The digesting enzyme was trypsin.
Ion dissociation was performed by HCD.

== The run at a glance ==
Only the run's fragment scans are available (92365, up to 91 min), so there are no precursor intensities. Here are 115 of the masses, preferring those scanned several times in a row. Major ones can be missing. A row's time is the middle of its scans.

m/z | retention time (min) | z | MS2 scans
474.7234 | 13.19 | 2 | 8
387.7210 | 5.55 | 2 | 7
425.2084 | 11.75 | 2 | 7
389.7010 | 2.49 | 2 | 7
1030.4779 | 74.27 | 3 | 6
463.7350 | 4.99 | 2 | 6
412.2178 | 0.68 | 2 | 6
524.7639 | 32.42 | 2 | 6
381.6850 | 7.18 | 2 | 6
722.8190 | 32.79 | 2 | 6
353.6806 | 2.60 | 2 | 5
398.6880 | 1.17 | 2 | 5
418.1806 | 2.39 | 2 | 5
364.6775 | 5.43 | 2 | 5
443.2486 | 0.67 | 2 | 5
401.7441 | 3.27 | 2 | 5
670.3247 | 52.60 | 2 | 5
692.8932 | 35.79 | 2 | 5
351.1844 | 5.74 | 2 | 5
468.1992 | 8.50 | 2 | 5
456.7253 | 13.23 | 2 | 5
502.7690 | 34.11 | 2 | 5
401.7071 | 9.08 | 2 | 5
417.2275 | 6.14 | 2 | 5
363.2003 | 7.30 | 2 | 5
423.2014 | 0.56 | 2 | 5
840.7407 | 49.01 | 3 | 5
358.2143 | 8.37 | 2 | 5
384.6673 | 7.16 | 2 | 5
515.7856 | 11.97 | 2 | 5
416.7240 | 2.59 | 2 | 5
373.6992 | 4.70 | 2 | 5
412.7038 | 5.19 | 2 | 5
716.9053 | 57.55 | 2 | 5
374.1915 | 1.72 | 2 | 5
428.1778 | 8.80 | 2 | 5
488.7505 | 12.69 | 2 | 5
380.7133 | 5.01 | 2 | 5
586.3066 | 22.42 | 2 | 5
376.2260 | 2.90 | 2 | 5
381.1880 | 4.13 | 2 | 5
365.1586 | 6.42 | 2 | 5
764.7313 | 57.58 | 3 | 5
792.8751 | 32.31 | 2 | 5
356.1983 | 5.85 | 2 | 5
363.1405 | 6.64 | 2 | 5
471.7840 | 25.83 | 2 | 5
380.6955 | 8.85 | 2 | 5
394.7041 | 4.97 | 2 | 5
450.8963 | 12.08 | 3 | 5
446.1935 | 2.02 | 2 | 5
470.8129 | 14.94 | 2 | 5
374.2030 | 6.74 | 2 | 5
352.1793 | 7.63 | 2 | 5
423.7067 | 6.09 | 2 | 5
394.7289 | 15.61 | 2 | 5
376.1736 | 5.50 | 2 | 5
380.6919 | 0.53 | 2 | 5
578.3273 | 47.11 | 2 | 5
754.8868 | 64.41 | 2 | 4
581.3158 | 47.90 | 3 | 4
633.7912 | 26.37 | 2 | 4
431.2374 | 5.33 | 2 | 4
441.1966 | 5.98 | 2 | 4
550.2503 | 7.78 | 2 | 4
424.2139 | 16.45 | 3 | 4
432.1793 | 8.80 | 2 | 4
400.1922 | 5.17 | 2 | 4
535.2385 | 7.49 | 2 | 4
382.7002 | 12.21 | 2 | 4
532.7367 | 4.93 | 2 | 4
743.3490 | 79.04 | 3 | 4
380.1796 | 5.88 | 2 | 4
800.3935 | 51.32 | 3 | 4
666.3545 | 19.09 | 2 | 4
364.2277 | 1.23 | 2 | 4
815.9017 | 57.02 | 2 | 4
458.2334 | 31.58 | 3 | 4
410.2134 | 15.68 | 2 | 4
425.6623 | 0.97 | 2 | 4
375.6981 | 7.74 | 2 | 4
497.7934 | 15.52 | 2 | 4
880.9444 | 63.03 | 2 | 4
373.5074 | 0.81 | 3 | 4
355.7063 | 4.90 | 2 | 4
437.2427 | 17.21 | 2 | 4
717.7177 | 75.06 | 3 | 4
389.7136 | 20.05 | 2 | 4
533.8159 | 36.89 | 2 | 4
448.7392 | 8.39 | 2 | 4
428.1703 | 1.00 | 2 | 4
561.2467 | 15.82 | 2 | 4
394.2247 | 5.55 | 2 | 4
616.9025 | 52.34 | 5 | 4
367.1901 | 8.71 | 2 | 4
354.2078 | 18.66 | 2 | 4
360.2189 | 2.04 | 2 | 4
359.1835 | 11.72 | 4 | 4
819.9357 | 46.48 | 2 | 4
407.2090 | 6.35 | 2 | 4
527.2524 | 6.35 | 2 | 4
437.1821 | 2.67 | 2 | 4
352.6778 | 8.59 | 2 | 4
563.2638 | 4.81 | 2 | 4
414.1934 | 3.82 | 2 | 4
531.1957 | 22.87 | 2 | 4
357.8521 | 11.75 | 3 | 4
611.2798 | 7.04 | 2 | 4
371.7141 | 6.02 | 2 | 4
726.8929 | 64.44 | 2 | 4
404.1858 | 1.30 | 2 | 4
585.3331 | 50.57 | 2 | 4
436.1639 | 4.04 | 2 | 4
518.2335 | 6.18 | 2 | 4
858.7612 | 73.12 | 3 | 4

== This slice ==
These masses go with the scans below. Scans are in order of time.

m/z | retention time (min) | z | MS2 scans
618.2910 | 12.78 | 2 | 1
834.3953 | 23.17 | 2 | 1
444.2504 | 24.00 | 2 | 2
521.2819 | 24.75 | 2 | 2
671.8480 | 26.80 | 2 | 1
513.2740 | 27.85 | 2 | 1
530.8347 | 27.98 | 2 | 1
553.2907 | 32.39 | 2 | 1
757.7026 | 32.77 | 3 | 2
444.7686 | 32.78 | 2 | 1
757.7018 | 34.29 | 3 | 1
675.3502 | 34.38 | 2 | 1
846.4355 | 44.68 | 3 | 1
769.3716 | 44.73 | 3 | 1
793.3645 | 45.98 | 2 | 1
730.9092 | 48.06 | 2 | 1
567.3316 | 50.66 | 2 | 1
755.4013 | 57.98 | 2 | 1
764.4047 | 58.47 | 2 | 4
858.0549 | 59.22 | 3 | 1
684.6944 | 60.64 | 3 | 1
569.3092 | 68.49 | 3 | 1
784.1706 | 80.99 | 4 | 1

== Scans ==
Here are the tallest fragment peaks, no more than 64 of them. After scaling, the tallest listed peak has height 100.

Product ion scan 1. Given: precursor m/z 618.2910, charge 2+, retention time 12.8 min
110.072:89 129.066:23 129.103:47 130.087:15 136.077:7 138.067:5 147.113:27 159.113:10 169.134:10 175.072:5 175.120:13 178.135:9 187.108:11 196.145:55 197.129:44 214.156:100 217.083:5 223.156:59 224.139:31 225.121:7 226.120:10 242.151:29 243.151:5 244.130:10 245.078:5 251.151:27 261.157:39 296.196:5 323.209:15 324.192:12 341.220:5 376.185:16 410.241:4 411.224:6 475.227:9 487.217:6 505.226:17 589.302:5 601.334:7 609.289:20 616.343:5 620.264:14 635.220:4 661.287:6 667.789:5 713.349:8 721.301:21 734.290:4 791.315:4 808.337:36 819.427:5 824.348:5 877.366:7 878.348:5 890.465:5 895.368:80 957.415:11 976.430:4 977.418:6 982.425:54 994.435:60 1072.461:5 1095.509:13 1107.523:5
Best hit: QIVSSTDEDNK
Confidence: confident
Explained peaks: y1-H2O+ (129.103) | y1-NH3+ (130.087) | y1+ (147.113) | internal VS-CO (159.113) | internal SS (175.072) | internal VS (187.108) | a2+ (214.156) | internal TD (217.083) | b2-H2O+ (224.139) | b2-NH3+ (225.121) | b2+ (242.151) | y2-NH3+ (244.130) | internal DE (245.078) | y2+ (261.157) | b3-H2O+ (323.209) | b3-NH3+ (324.192) | b3+ (341.220) | y3+ (376.185) | b4-H2O+ (410.241) | b4-NH3+ (411.224) | y4-H2O+ (487.217) | y4+ (505.226) | precursor-H2O++ (609.289) | b7-H2O+ (713.349) | y6+ (721.301) | y7-NH3+ (791.315) | y7+ (808.337) | y8-H2O+ (877.366) | y8-NH3+ (878.348) | y8+ (895.368) | b9-H2O+ (957.415) | y9-H2O+ (976.430) | y9-NH3+ (977.418) | y9+ (994.435) | y10+ (1107.523)

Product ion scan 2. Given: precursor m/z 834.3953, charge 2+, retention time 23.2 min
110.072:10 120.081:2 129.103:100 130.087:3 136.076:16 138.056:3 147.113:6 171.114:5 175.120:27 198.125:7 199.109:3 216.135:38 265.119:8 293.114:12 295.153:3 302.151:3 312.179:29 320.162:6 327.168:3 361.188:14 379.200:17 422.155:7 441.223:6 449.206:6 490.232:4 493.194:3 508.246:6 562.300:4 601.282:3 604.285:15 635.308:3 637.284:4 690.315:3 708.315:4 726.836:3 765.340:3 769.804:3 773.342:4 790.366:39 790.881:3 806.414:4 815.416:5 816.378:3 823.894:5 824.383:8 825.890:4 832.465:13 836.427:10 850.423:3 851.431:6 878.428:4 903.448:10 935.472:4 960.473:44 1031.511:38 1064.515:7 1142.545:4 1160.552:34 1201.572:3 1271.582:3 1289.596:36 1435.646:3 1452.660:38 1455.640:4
Best hit: SKYEEAGIWYEHR
Confidence: confident
Explained peaks: Imm-H (110.072) | Imm-Y (136.076) | internal GI (171.114) | y1+ (175.120) | b2-H2O+ (198.125) | b2-NH3+ (199.109) | b2+ (216.135) | internal YE-CO (265.119) | internal YE (293.114) | y2-NH3+ (295.153) | y2+ (312.179) | b3-H2O+ (361.188) | b3+ (379.200) | internal YEE (422.155) | y3+ (441.223) | b4-H2O+ (490.232) | internal YEEA (493.194) | b4+ (508.246) | y4+ (604.285) | b5+ (637.284) | b6-H2O+ (690.315) | b6+ (708.315) | y11++ (726.836) | b7+ (765.340) | y5-NH3+ (773.342) | y5+ (790.366) | y12++ (790.881) | precursor-NH3++ (825.890) | b8+ (878.428) | y6+ (903.448) | y7+ (960.473) | y8+ (1031.511) | b9+ (1064.515) | y9-H2O+ (1142.545) | y9+ (1160.552) | y10-H2O+ (1271.582) | y10+ (1289.596) | y11-NH3+ (1435.646) | y11+ (1452.660)

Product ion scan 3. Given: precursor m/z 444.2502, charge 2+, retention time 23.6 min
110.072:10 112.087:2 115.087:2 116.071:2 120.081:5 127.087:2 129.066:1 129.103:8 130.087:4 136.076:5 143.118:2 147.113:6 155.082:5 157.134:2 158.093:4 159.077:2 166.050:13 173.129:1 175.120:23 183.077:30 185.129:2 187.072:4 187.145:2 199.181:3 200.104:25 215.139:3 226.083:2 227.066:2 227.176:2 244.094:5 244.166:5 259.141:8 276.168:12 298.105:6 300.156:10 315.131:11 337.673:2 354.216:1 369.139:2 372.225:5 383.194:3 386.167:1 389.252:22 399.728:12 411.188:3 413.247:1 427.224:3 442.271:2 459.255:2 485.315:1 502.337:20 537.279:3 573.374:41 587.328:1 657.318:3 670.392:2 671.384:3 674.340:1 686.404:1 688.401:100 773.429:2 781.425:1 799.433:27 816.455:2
Best hit: AQDALLTR
Confidence: confident
Explained peaks: Imm-R-NH3 (112.087) | internal AL-CO (157.134) | y1-NH3+ (158.093) | internal DA-CO (159.077) | y1+ (175.120) | b2-NH3+ (183.077) | internal AL (185.129) | internal DA (187.072) | internal LT-CO (187.145) | internal LL-CO (199.181) | b2+ (200.104) | internal LT (215.139) | internal LL (227.176) | internal QD (244.094) | y2-NH3+ (259.141) | y2+ (276.168) | b3-NH3+ (298.105) | internal DAL (300.156) | b3+ (315.131) | b4-NH3+ (369.139) | y3-NH3+ (372.225) | b4+ (386.167) | y3+ (389.252) | y7-H2O++ (399.728) | y4-NH3+ (485.315) | y4+ (502.337) | y5+ (573.374) | y6-H2O+ (670.392) | y6+ (688.401) | y7-NH3+ (799.433) | y7+ (816.455)

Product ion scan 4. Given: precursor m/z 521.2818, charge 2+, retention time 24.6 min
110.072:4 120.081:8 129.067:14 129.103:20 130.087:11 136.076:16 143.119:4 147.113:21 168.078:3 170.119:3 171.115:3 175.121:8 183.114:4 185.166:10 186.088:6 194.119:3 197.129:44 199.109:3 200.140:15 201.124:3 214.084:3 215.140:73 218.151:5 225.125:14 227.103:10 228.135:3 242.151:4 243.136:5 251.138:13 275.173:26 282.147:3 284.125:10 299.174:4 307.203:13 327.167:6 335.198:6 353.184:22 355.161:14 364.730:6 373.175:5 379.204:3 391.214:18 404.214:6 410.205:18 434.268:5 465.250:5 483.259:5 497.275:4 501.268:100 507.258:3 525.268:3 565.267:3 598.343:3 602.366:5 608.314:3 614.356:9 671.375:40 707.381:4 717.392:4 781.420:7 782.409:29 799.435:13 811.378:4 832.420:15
Best hit: EIQGLPEGAK
Confidence: confident
Explained peaks: internal GA (129.067) | y1-H2O+ (129.103) | y1-NH3+ (130.087) | internal GL-CO (143.119) | y1+ (147.113) | internal GL (171.115) | internal QG (186.088) | internal PE-CO (199.109) | y2-H2O+ (200.140) | y2-NH3+ (201.124) | a2+ (215.140) | y2+ (218.151) | b2-H2O+ (225.125) | internal PE (227.103) | internal IQ (242.151) | b2+ (243.136) | y5++ (251.138) | y3+ (275.173) | internal PEG (284.125) | internal IQG (299.174) | b3-H2O+ (353.184) | internal PEGA (355.161) | y8-H2O++ (391.214) | y4+ (404.214) | b4-H2O+ (410.205) | y5-H2O+ (483.259) | y5+ (501.268) | y6+ (614.356) | y7+ (671.375) | y8-H2O+ (781.420) | y8-NH3+ (782.409) | y8+ (799.435)

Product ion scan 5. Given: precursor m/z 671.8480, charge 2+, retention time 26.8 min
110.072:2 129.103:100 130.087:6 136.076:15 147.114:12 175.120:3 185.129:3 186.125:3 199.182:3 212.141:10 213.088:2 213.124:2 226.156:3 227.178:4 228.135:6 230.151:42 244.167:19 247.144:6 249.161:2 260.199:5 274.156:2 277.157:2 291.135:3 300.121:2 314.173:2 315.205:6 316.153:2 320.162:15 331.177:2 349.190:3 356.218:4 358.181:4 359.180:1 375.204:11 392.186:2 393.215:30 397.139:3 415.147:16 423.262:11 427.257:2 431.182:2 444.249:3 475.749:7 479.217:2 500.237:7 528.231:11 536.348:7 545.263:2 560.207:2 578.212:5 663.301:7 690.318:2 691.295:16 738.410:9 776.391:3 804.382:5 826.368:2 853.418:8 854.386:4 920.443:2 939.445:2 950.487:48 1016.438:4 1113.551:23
Best hit: TKYPDSDIYLK
Confidence: confident
Explained peaks: y1-H2O+ (129.103) | y1-NH3+ (130.087) | Imm-Y (136.076) | y1+ (147.114) | b2-H2O+ (212.141) | internal PD (213.088) | b2-NH3+ (213.124) | b2+ (230.151) | internal IY-CO (249.161) | y2+ (260.199) | internal IY (277.157) | internal PDS (300.121) | internal SDI (316.153) | b3-H2O+ (375.204) | internal DIY (392.186) | b3+ (393.215) | internal PDSD (415.147) | y3+ (423.262) | internal DSDI (431.182) | y8++ (475.749) | internal SDIY (479.217) | internal PDSDI (528.231) | y4+ (536.348) | internal PDSDIY (691.295) | y6+ (738.410) | b8+ (920.443) | y8+ (950.487) | y9+ (1113.551)

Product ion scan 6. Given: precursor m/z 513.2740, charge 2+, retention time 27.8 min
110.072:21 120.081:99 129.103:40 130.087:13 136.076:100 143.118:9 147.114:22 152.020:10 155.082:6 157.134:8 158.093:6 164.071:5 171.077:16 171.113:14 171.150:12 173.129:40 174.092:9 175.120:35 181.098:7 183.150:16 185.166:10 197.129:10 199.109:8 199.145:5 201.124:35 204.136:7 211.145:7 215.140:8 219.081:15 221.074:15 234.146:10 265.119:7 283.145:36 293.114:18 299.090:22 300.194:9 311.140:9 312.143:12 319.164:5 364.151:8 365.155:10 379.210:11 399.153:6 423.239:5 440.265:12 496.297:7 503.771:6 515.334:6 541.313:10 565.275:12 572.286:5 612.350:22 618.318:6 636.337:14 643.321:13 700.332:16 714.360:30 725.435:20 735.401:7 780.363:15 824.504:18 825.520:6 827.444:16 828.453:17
Best hit: TPIAAYAYR
Confidence: confident
Explained peaks: Imm-Y (136.076) | y1-NH3+ (158.093) | a2+ (171.113) | y1+ (175.120) | b2-H2O+ (181.098) | b2+ (199.109) | y4+ (572.286) | y5+ (643.321) | y6+ (714.360) | y7+ (827.444)

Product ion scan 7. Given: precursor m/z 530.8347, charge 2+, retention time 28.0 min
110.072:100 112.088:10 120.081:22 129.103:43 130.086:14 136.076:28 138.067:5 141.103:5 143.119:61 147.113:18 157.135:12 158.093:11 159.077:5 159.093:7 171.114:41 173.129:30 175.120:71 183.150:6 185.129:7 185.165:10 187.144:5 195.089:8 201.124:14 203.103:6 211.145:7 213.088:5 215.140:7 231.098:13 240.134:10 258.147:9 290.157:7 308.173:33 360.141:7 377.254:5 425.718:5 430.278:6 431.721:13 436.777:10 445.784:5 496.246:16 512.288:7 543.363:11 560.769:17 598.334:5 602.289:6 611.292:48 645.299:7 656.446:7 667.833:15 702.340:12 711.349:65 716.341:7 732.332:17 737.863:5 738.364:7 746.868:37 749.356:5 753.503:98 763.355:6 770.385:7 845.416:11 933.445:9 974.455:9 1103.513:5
Best hit: LGHPLIAAIR
Confidence: confident
Explained peaks: Imm-H (110.072) | Imm-R-NH3 (112.088) | a2+ (143.119) | internal IA-CO (157.135) | y1-NH3+ (158.093) | b2+ (171.114) | y1+ (175.120) | internal PL-CO (183.150) | internal IA (185.129) | internal GH (195.089) | internal PL (211.145) | b3+ (308.173) | y7++ (377.254) | y4+ (430.278) | y8++ (445.784) | y5+ (543.363) | y6+ (656.446) | y7+ (753.503)

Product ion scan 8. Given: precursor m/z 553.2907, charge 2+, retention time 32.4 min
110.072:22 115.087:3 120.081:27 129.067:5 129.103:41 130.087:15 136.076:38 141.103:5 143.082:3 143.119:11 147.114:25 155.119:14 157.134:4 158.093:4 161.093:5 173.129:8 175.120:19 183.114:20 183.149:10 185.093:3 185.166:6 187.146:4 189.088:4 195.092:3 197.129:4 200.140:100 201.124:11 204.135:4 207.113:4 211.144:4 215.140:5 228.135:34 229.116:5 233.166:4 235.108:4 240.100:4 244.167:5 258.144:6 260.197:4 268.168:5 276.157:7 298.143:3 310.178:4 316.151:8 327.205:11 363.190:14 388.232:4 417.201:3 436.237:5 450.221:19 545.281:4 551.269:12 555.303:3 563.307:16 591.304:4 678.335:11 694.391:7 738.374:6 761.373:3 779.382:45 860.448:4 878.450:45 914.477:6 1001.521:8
Best hit: NLVTDISSEK
Confidence: confident
Explained peaks: y1-H2O+ (129.103) | y1-NH3+ (130.087) | y1+ (147.114) | internal VT-CO (173.129) | internal VT-H2O (183.114) | a2+ (200.140) | internal VT (201.124) | b2+ (228.135) | y2-H2O+ (258.144) | y2+ (276.157) | internal VTD-H2O (298.143) | b3-NH3+ (310.178) | internal VTD (316.151) | b3+ (327.205) | y3+ (363.190) | internal TDIS (417.201) | y4+ (450.221) | y5+ (563.307) | y6+ (678.335) | y7-H2O+ (761.373) | y7+ (779.382) | y8-H2O+ (860.448) | y8+ (878.450)

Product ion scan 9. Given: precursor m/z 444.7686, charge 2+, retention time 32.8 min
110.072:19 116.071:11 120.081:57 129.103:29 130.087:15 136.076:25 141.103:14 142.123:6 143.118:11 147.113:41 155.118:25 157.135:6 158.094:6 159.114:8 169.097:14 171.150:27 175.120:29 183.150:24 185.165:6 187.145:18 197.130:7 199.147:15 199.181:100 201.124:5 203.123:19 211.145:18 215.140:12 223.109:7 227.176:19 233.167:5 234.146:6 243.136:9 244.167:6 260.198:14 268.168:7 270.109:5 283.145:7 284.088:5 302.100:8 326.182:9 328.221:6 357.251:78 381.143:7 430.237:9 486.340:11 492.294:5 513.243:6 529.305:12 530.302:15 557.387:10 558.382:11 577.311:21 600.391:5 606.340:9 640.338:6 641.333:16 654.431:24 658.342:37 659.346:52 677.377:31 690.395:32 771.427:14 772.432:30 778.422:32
Best hit: VVIFSPAR
Confidence: probable
Explained peaks: Imm-F (120.081) | y1-NH3+ (158.094) | a2+ (171.150) | y1+ (175.120) | b2+ (199.147) | y3-NH3+ (326.182) | y5+ (577.311) | y6+ (690.395) | y7-NH3+ (772.432)

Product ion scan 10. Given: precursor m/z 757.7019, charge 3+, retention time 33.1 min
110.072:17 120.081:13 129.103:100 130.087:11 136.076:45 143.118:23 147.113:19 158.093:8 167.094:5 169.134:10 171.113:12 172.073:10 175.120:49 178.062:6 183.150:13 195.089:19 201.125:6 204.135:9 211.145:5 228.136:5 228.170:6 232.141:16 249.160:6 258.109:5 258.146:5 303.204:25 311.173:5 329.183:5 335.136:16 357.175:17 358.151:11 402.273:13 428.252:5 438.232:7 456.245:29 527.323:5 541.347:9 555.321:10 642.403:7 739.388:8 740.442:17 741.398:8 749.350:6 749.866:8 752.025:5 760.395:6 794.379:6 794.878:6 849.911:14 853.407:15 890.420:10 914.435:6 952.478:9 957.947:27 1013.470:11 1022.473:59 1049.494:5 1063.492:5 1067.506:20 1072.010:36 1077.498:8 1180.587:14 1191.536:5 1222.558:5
Best hit: KVESEAEQFRVN[Deamidated]GYSEIER
Confidence: probable
Explained peaks: Imm-F (120.081) | Imm-Y (136.076) | y1-NH3+ (158.093) | y1+ (175.120) | b2-NH3+ (211.145) | b2+ (228.170) | y12++ (749.866) | precursor-NH3+++ (752.025) | y14++ (849.911) | y7+ (853.407) | y15++ (914.435) | y16++ (957.947) | y17-H2O++ (1013.470) | y17++ (1022.473) | y9-H2O+ (1049.494) | y18-NH3++ (1063.492) | y9+ (1067.506) | y18++ (1072.010)

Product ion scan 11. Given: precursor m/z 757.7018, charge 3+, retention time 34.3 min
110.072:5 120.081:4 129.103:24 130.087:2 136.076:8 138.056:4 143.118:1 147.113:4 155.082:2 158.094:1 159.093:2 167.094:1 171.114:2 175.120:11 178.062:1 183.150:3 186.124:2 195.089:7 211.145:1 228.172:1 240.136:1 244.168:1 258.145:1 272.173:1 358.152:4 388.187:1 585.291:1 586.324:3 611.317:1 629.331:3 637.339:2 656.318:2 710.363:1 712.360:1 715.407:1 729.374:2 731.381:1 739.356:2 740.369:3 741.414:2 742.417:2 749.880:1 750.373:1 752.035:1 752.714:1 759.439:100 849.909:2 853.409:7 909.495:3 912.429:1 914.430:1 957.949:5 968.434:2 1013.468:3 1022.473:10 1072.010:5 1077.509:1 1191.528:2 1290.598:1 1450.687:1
The same precursor as scan 10. Recurring here: that scan's y1+, y7+, y12++, y14++, y15++, y16++, y17++ and y18++.
Best hit: KVESEAEQFRVN[Deamidated]GYSEIER
Confidence: confident
Explained peaks: Imm-F (120.081) | Imm-Y (136.076) | y1-NH3+ (158.094) | y1+ (175.120) | b2-NH3+ (211.145) | b2+ (228.172) | y12++ (749.880) | precursor-NH3+++ (752.035) | y14++ (849.909) | y7+ (853.409) | y15++ (914.430) | y16++ (957.949) | y8+ (968.434) | y17-H2O++ (1013.468) | y17++ (1022.473) | y18++ (1072.010)

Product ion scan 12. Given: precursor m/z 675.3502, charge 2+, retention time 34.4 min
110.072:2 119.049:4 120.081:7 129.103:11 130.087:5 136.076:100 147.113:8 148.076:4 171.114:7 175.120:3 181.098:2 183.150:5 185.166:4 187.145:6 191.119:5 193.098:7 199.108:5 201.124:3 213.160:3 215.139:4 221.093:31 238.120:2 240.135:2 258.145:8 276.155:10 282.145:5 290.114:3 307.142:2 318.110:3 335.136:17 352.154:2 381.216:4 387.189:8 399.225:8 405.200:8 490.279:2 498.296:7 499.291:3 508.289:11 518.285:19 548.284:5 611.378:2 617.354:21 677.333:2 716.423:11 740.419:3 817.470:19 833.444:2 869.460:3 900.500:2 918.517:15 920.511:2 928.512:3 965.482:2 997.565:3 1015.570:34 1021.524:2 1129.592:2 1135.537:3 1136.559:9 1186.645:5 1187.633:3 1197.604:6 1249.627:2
Best hit: YGNPTTVVLEEK
Confidence: confident
Explained peaks: y1-H2O+ (129.103) | y1-NH3+ (130.087) | Imm-Y (136.076) | y1+ (147.113) | internal PT-CO (171.114) | internal PT-H2O (181.098) | internal VL-CO (185.166) | a2+ (193.098) | internal PT (199.108) | internal TV (201.124) | internal VL (213.160) | b2+ (221.093) | y2-H2O+ (258.145) | y2+ (276.155) | a3+ (307.142) | b3-NH3+ (318.110) | b3+ (335.136) | y3-H2O+ (387.189) | internal PTTV (399.225) | y3+ (405.200) | internal PTTVV (498.296) | y9++ (508.289) | y4+ (518.285) | internal PTTVVL (611.378) | y5+ (617.354) | y6+ (716.423) | y7+ (817.470) | y8-H2O+ (900.500) | y8+ (918.517) | y9-H2O+ (997.565) | y9+ (1015.570) | y11+ (1186.645)

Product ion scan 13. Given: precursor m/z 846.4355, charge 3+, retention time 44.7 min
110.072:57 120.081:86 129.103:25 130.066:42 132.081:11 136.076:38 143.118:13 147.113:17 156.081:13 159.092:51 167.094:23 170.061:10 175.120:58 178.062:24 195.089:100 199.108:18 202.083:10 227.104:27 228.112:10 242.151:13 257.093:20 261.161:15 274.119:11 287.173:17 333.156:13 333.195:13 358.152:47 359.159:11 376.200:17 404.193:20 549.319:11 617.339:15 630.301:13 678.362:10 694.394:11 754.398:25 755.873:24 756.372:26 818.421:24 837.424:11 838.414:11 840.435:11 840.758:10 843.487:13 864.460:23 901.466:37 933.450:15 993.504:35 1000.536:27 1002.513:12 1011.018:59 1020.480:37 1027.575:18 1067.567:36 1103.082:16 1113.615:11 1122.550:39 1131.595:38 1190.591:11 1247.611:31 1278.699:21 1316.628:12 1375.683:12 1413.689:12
Best hit: AGFGAIGLRPSPPGHEESVEQFVR
Confidence: confident
Explained peaks: Imm-H (110.072) | Imm-F (120.081) | internal GH-CO (167.094) | y1+ (175.120) | internal GH (195.089) | internal GAI (242.151) | b4+ (333.156) | a5+ (376.200) | b5+ (404.193) | y4+ (549.319) | y10++ (630.301) | y5+ (678.362) | y13++ (755.873) | y13++ 13C (756.372) | b17++ (837.424) | precursor-H2O+++ (840.435) | precursor-NH3+++ (840.758) | b9+ (843.487) | y7+ (864.460) | y8+ (993.504) | y18-NH3++ (1002.513) | y18++ (1011.018) | b11+ (1027.575) | y19++ (1067.567) | y20++ (1103.082) | y9+ (1122.550) | y21++ (1131.595) | b14+ (1278.699) | y11+ (1316.628) | y12+ (1413.689)

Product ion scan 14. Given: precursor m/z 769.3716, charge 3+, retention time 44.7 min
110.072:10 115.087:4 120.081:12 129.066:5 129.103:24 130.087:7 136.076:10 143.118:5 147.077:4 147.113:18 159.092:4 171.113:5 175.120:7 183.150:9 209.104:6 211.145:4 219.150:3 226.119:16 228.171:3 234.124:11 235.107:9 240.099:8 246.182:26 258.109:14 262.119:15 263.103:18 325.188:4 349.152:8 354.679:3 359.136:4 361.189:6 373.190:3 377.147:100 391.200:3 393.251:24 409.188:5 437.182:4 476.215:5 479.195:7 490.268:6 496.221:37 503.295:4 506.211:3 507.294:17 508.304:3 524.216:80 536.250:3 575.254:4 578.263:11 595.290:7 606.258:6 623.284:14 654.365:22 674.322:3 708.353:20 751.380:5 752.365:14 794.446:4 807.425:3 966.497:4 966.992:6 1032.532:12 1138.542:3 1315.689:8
Best hit: SSTSDAADQKPSVPQVPFMSAR
Confidence: possible
Explained peaks: Imm-F (120.081) | a2+ (147.077) | y1+ (175.120) | b3-H2O+ (258.109) | y6++ (354.679) | b10++ (496.221) | y6+ (708.353) | y7+ (807.425) | y9+ (1032.532) | y12+ (1315.689)

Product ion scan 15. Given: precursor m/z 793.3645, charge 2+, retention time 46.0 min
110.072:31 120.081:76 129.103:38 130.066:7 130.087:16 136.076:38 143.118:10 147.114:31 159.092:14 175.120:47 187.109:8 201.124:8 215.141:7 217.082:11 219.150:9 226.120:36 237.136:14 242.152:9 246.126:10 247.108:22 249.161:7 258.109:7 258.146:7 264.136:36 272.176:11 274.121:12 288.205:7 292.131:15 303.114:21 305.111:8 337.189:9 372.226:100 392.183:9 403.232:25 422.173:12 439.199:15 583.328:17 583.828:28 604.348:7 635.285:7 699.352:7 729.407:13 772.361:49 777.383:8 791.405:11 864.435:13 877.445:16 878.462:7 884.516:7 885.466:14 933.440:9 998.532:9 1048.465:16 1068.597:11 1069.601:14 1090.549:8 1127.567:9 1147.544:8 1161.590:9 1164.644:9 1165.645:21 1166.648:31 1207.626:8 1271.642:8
Best hit: QYFVDMDDTVPQK
Confidence: confident
Explained peaks: Imm-F (120.081) | y1-H2O+ (129.103) | y1-NH3+ (130.087) | Imm-Y (136.076) | y1+ (147.114) | y2-NH3+ (258.146) | a2+ (264.136) | b2-H2O+ (274.121) | b2+ (292.131) | y3+ (372.226) | b3-NH3+ (422.173) | b3+ (439.199) | b5-H2O+ (635.285) | y8+ (933.440) | y9+ (1048.465) | y10+ (1147.544)

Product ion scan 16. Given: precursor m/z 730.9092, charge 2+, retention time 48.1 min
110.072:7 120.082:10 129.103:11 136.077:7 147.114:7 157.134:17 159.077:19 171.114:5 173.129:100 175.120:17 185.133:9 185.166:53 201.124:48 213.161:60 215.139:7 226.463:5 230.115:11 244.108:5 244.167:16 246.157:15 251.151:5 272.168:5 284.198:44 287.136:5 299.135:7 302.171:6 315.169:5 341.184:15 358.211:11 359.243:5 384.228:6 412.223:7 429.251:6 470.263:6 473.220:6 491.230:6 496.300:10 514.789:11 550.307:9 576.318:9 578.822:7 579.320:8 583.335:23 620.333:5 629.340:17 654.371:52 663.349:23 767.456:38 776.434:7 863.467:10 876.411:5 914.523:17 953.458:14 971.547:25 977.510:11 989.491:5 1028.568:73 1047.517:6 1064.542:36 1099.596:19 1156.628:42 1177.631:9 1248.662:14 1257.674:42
Best hit: LVAISNSISFANPK
Confidence: confident
Explained peaks: Imm-F (120.082) | y1-H2O+ (129.103) | y1+ (147.114) | a2+ (185.166) | b2+ (213.161) | y2+ (244.167) | b3+ (284.198) | internal ISN (315.169) | y3-NH3+ (341.184) | y3+ (358.211) | y4-NH3+ (412.223) | y4+ (429.251) | y5+ (576.318) | y6+ (663.349) | y7+ (776.434) | y8+ (863.467) | y9+ (977.510) | y10-NH3+ (1047.517) | y10+ (1064.542) | y11+ (1177.631) | y12+ (1248.662)

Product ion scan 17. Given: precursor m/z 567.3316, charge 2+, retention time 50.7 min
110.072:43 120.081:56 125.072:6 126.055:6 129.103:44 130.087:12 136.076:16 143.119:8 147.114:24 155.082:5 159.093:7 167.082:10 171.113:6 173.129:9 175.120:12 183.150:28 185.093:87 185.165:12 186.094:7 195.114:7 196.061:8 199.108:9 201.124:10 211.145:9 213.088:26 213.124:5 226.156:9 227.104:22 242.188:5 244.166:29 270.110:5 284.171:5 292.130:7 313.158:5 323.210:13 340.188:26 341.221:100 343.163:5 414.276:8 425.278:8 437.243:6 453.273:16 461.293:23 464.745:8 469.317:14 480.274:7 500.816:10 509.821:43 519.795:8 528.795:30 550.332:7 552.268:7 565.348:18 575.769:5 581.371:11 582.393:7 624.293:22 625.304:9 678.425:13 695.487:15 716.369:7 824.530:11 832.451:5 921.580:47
Best hit: DPPELIKPPK
Confidence: confident
Explained peaks: y1-H2O+ (129.103) | y1-NH3+ (130.087) | y1+ (147.114) | a2+ (185.093) | a2+ 13C (186.094) | internal PP (195.114) | internal PE-CO (199.108) | b2+ (213.088) | y2-H2O+ (226.156) | internal PE (227.104) | internal IK (242.188) | y2+ (244.166) | b3-H2O+ (292.130) | y3-H2O+ (323.210) | internal PEL (340.188) | y3+ (341.221) | b8-NH3++ (437.243) | internal PELI (453.273) | y8++ (461.293) | y4+ (469.317) | y9-H2O++ (500.816) | y9++ (509.821) | b5+ (552.268) | internal PELIK (581.371) | y5+ (582.393) | internal PPELIK (678.425) | y6+ (695.487) | y7+ (824.530) | y8+ (921.580)

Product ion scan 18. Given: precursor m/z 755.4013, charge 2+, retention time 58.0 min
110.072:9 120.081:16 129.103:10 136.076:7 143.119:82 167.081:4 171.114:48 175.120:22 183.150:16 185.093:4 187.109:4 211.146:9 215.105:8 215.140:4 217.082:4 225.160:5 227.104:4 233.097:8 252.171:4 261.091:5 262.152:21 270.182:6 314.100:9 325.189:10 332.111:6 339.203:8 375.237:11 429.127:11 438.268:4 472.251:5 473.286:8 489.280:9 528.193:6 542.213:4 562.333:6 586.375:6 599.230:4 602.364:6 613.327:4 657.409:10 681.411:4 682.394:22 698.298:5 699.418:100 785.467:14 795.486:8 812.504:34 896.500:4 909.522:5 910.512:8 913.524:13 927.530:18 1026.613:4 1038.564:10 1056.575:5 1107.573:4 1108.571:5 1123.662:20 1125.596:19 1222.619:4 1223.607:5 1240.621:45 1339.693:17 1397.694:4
Best hit: GIVDS[Dehydrated]EDLPLNISR
Confidence: probable
Explained peaks: a2+ (143.119) | b2+ (171.114) | y1+ (175.120) | internal LP-CO (183.150) | internal VD-CO (187.109) | internal LP (211.146) | internal VD (215.105) | b3-H2O+ (252.171) | y2+ (262.152) | b3+ (270.182) | internal DS[Dehydrated]E (314.100) | internal PLN (325.189) | y3+ (375.237) | internal DS[Dehydrated]ED (429.127) | y4-NH3+ (472.251) | y4+ (489.280) | y5+ (602.364) | y6-H2O+ (681.411) | y6-NH3+ (682.394) | b7+ (698.298) | y6+ (699.418) | y7+ (812.504) | y8-H2O+ (909.522) | y8-NH3+ (910.512) | y8+ (927.530) | y9-H2O+ (1038.564) | y9+ (1056.575) | y10-NH3+ (1108.571) | y10+ (1125.596) | y11-H2O+ (1222.619) | y11-NH3+ (1223.607) | y11+ (1240.621) | y12+ (1339.693)

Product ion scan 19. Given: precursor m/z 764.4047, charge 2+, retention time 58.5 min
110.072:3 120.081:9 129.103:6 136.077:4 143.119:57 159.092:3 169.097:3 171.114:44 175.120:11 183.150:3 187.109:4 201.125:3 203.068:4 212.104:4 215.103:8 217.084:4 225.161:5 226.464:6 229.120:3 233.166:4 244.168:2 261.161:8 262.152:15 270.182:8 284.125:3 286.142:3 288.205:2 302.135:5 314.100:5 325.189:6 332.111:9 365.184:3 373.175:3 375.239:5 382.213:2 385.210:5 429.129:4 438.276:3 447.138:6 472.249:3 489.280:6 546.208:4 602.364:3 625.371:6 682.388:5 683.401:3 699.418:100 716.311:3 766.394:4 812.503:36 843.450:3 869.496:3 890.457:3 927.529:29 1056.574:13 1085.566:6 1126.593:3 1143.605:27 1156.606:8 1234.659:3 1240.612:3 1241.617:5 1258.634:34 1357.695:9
Compared with scan 18, the neutral mass is about 18.01 Da heavier. Shared peaks include that scan's y2+, y3+, y4+, y5+, y6+, y7+, y8+ and y9+. Shifted by that mass: that scan's b7+ to 716.311, y10+ to 1143.605, y11+ to 1258.634, y12+ to 1357.695.
Best hit: GIVDSEDLPLNISR
Confidence: confident
Explained peaks: a2+ (143.119) | b2+ (171.114) | y1+ (175.120) | internal VD-CO (187.109) | internal IS (201.125) | internal DS (203.068) | internal VD (215.103) | internal SE (217.084) | internal DL (229.120) | y2+ (262.152) | b3+ (270.182) | internal VDS-H2O (284.125) | internal VDS (302.135) | internal DSE-H2O (314.100) | internal PLN (325.189) | internal DSE (332.111) | y3+ (375.239) | b4+ (385.210) | internal LPLN (438.276) | internal DSED (447.138) | y4+ (489.280) | y5+ (602.364) | y6-NH3+ (682.388) | y6+ (699.418) | b7+ (716.311) | y7+ (812.503) | y8+ (927.529) | y9+ (1056.574) | y10+ (1143.605) | y11-H2O+ (1240.612) | y11-NH3+ (1241.617) | y11+ (1258.634) | y12+ (1357.695)

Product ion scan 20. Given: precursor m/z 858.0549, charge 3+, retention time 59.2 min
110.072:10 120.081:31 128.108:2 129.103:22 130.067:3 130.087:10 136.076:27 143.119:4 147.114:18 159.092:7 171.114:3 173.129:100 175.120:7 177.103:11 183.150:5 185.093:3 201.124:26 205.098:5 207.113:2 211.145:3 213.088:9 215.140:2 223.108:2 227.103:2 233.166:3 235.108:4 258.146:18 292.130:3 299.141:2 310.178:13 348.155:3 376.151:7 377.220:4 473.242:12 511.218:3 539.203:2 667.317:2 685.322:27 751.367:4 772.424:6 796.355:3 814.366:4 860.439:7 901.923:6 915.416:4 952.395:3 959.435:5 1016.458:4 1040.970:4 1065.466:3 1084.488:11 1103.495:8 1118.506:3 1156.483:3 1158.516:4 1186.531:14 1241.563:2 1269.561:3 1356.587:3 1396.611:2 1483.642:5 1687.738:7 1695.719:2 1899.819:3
Best hit: SLGFSYDWDREISTTEPDYYK
Confidence: confident
Explained peaks: Imm-F (120.081) | y1-H2O+ (129.103) | y1-NH3+ (130.087) | Imm-Y (136.076) | internal LG-CO (143.119) | y1+ (147.114) | Imm-W (159.092) | internal LG (171.114) | a2+ (173.129) | internal GF-CO (177.103) | internal PD-CO (185.093) | b2+ (201.124) | internal GF (205.098) | internal FS-CO (207.113) | internal PD (213.088) | internal EP (227.103) | internal FS (235.108) | b3+ (258.146) | internal GFS (292.130) | y2+ (310.178) | internal PDY (376.151) | y3+ (473.242) | y5-H2O+ (667.317) | y5+ (685.322) | y12++ (751.367) | y6-H2O+ (796.355) | y6+ (814.366) | y14++ (901.923) | y7+ (915.416) | y15++ (959.435) | y8+ (1016.458) | y16++ (1040.970) | y17++ (1084.488) | y9+ (1103.495) | y19++ (1186.531) | b11+ (1356.587)

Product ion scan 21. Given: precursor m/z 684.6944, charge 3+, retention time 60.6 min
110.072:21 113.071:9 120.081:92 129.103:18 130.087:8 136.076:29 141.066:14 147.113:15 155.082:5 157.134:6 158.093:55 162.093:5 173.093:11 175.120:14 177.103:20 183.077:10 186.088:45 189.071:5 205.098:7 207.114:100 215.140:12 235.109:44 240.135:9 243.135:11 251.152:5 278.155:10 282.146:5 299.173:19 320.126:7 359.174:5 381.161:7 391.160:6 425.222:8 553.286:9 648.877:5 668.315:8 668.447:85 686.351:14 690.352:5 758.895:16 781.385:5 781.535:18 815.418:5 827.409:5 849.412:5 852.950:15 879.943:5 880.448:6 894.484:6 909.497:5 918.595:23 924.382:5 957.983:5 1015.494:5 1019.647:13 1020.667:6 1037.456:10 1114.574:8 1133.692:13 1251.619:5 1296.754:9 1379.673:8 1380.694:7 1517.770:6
Best hit: SFIGMGYYNTHIPAVILR
Confidence: confident
Explained peaks: Imm-H (110.072) | Imm-F (120.081) | Imm-Y (136.076) | y1-NH3+ (158.093) | y1+ (175.120) | internal GM (189.071) | a2+ (207.114) | b2+ (235.109) | internal HI (251.152) | internal IGMG (359.174) | y11++ (648.877) | y6+ (668.447) | y7+ (781.535) | y15++ (852.950) | y16++ (909.497) | y8+ (918.595) | y9+ (1019.647) | y10+ (1133.692) | y11+ (1296.754)

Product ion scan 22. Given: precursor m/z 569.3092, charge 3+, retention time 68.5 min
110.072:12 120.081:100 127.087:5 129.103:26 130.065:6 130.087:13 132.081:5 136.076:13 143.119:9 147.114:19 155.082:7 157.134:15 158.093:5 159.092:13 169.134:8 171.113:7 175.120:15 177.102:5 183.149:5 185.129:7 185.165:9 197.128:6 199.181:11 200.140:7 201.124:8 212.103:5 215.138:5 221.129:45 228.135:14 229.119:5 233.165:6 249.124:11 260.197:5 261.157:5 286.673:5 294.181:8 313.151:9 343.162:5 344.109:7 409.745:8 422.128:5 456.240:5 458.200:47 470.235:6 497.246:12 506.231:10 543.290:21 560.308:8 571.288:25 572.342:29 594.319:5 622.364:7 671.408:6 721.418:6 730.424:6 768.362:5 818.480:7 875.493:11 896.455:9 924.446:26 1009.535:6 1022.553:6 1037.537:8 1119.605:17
Best hit: IAQEEIFGPVQSIFK
Confidence: confident
Explained peaks: Imm-F (120.081) | y1-H2O+ (129.103) | y1-NH3+ (130.087) | y1+ (147.114) | a2+ (157.134) | b2+ (185.129) | y2+ (294.181) | y7++ (409.745) | y5+ (622.364) | y6+ (721.418) | y7+ (818.480) | y8+ (875.493) | y9+ (1022.553)

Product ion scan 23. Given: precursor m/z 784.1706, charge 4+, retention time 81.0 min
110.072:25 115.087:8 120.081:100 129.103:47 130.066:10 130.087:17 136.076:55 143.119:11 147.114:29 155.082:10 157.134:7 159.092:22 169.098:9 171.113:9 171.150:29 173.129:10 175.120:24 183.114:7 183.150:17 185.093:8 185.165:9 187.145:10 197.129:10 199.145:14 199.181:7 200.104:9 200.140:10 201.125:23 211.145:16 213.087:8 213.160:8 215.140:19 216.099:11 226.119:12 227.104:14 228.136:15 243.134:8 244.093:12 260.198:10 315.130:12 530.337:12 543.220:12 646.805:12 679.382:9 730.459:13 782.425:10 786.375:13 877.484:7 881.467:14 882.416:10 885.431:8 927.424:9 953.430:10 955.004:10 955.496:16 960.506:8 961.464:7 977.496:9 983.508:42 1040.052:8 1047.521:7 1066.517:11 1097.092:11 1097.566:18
Best hit: VVNEALTTLNLGFNEIRDEGAFSIAQALK
Confidence: probable
Explained peaks: Imm-F (120.081) | y1-H2O+ (129.103) | y1-NH3+ (130.087) | y1+ (147.114) | a2+ (171.150) | b2+ (199.145) | y2+ (260.198) | internal NEA (315.130) | y5+ (530.337) | y7+ (730.459) | y16++ (881.467) | y17++ (955.004) | y18++ (983.508) | y19++ (1040.052)

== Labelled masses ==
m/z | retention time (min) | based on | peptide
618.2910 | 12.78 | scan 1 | QIVSSTDEDNK
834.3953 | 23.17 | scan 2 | SKYEEAGIWYEHR
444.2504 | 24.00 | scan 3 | AQDALLTR
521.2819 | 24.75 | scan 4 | EIQGLPEGAK
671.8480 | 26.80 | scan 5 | TKYPDSDIYLK
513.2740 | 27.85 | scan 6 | TPIAAYAYR
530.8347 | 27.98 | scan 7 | LGHPLIAAIR
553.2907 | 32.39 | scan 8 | NLVTDISSEK
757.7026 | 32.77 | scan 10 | KVESEAEQFRVN[Deamidated]GYSEIER
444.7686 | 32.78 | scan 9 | VVIFSPAR
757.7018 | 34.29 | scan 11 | KVESEAEQFRVN[Deamidated]GYSEIER
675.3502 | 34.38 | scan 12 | YGNPTTVVLEEK
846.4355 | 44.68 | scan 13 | AGFGAIGLRPSPPGHEESVEQFVR
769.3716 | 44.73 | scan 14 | SSTSDAADQKPSVPQVPFMSAR (uncertain)
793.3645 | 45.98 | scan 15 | QYFVDMDDTVPQK
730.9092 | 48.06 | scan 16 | LVAISNSISFANPK
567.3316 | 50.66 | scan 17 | DPPELIKPPK
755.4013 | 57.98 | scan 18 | GIVDS[Dehydrated]EDLPLNISR
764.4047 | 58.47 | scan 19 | GIVDSEDLPLNISR
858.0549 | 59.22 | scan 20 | SLGFSYDWDREISTTEPDYYK
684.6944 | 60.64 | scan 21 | SFIGMGYYNTHIPAVILR
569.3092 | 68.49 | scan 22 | IAQEEIFGPVQSIFK
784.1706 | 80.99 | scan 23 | VVNEALTTLNLGFNEIRDEGAFSIAQALK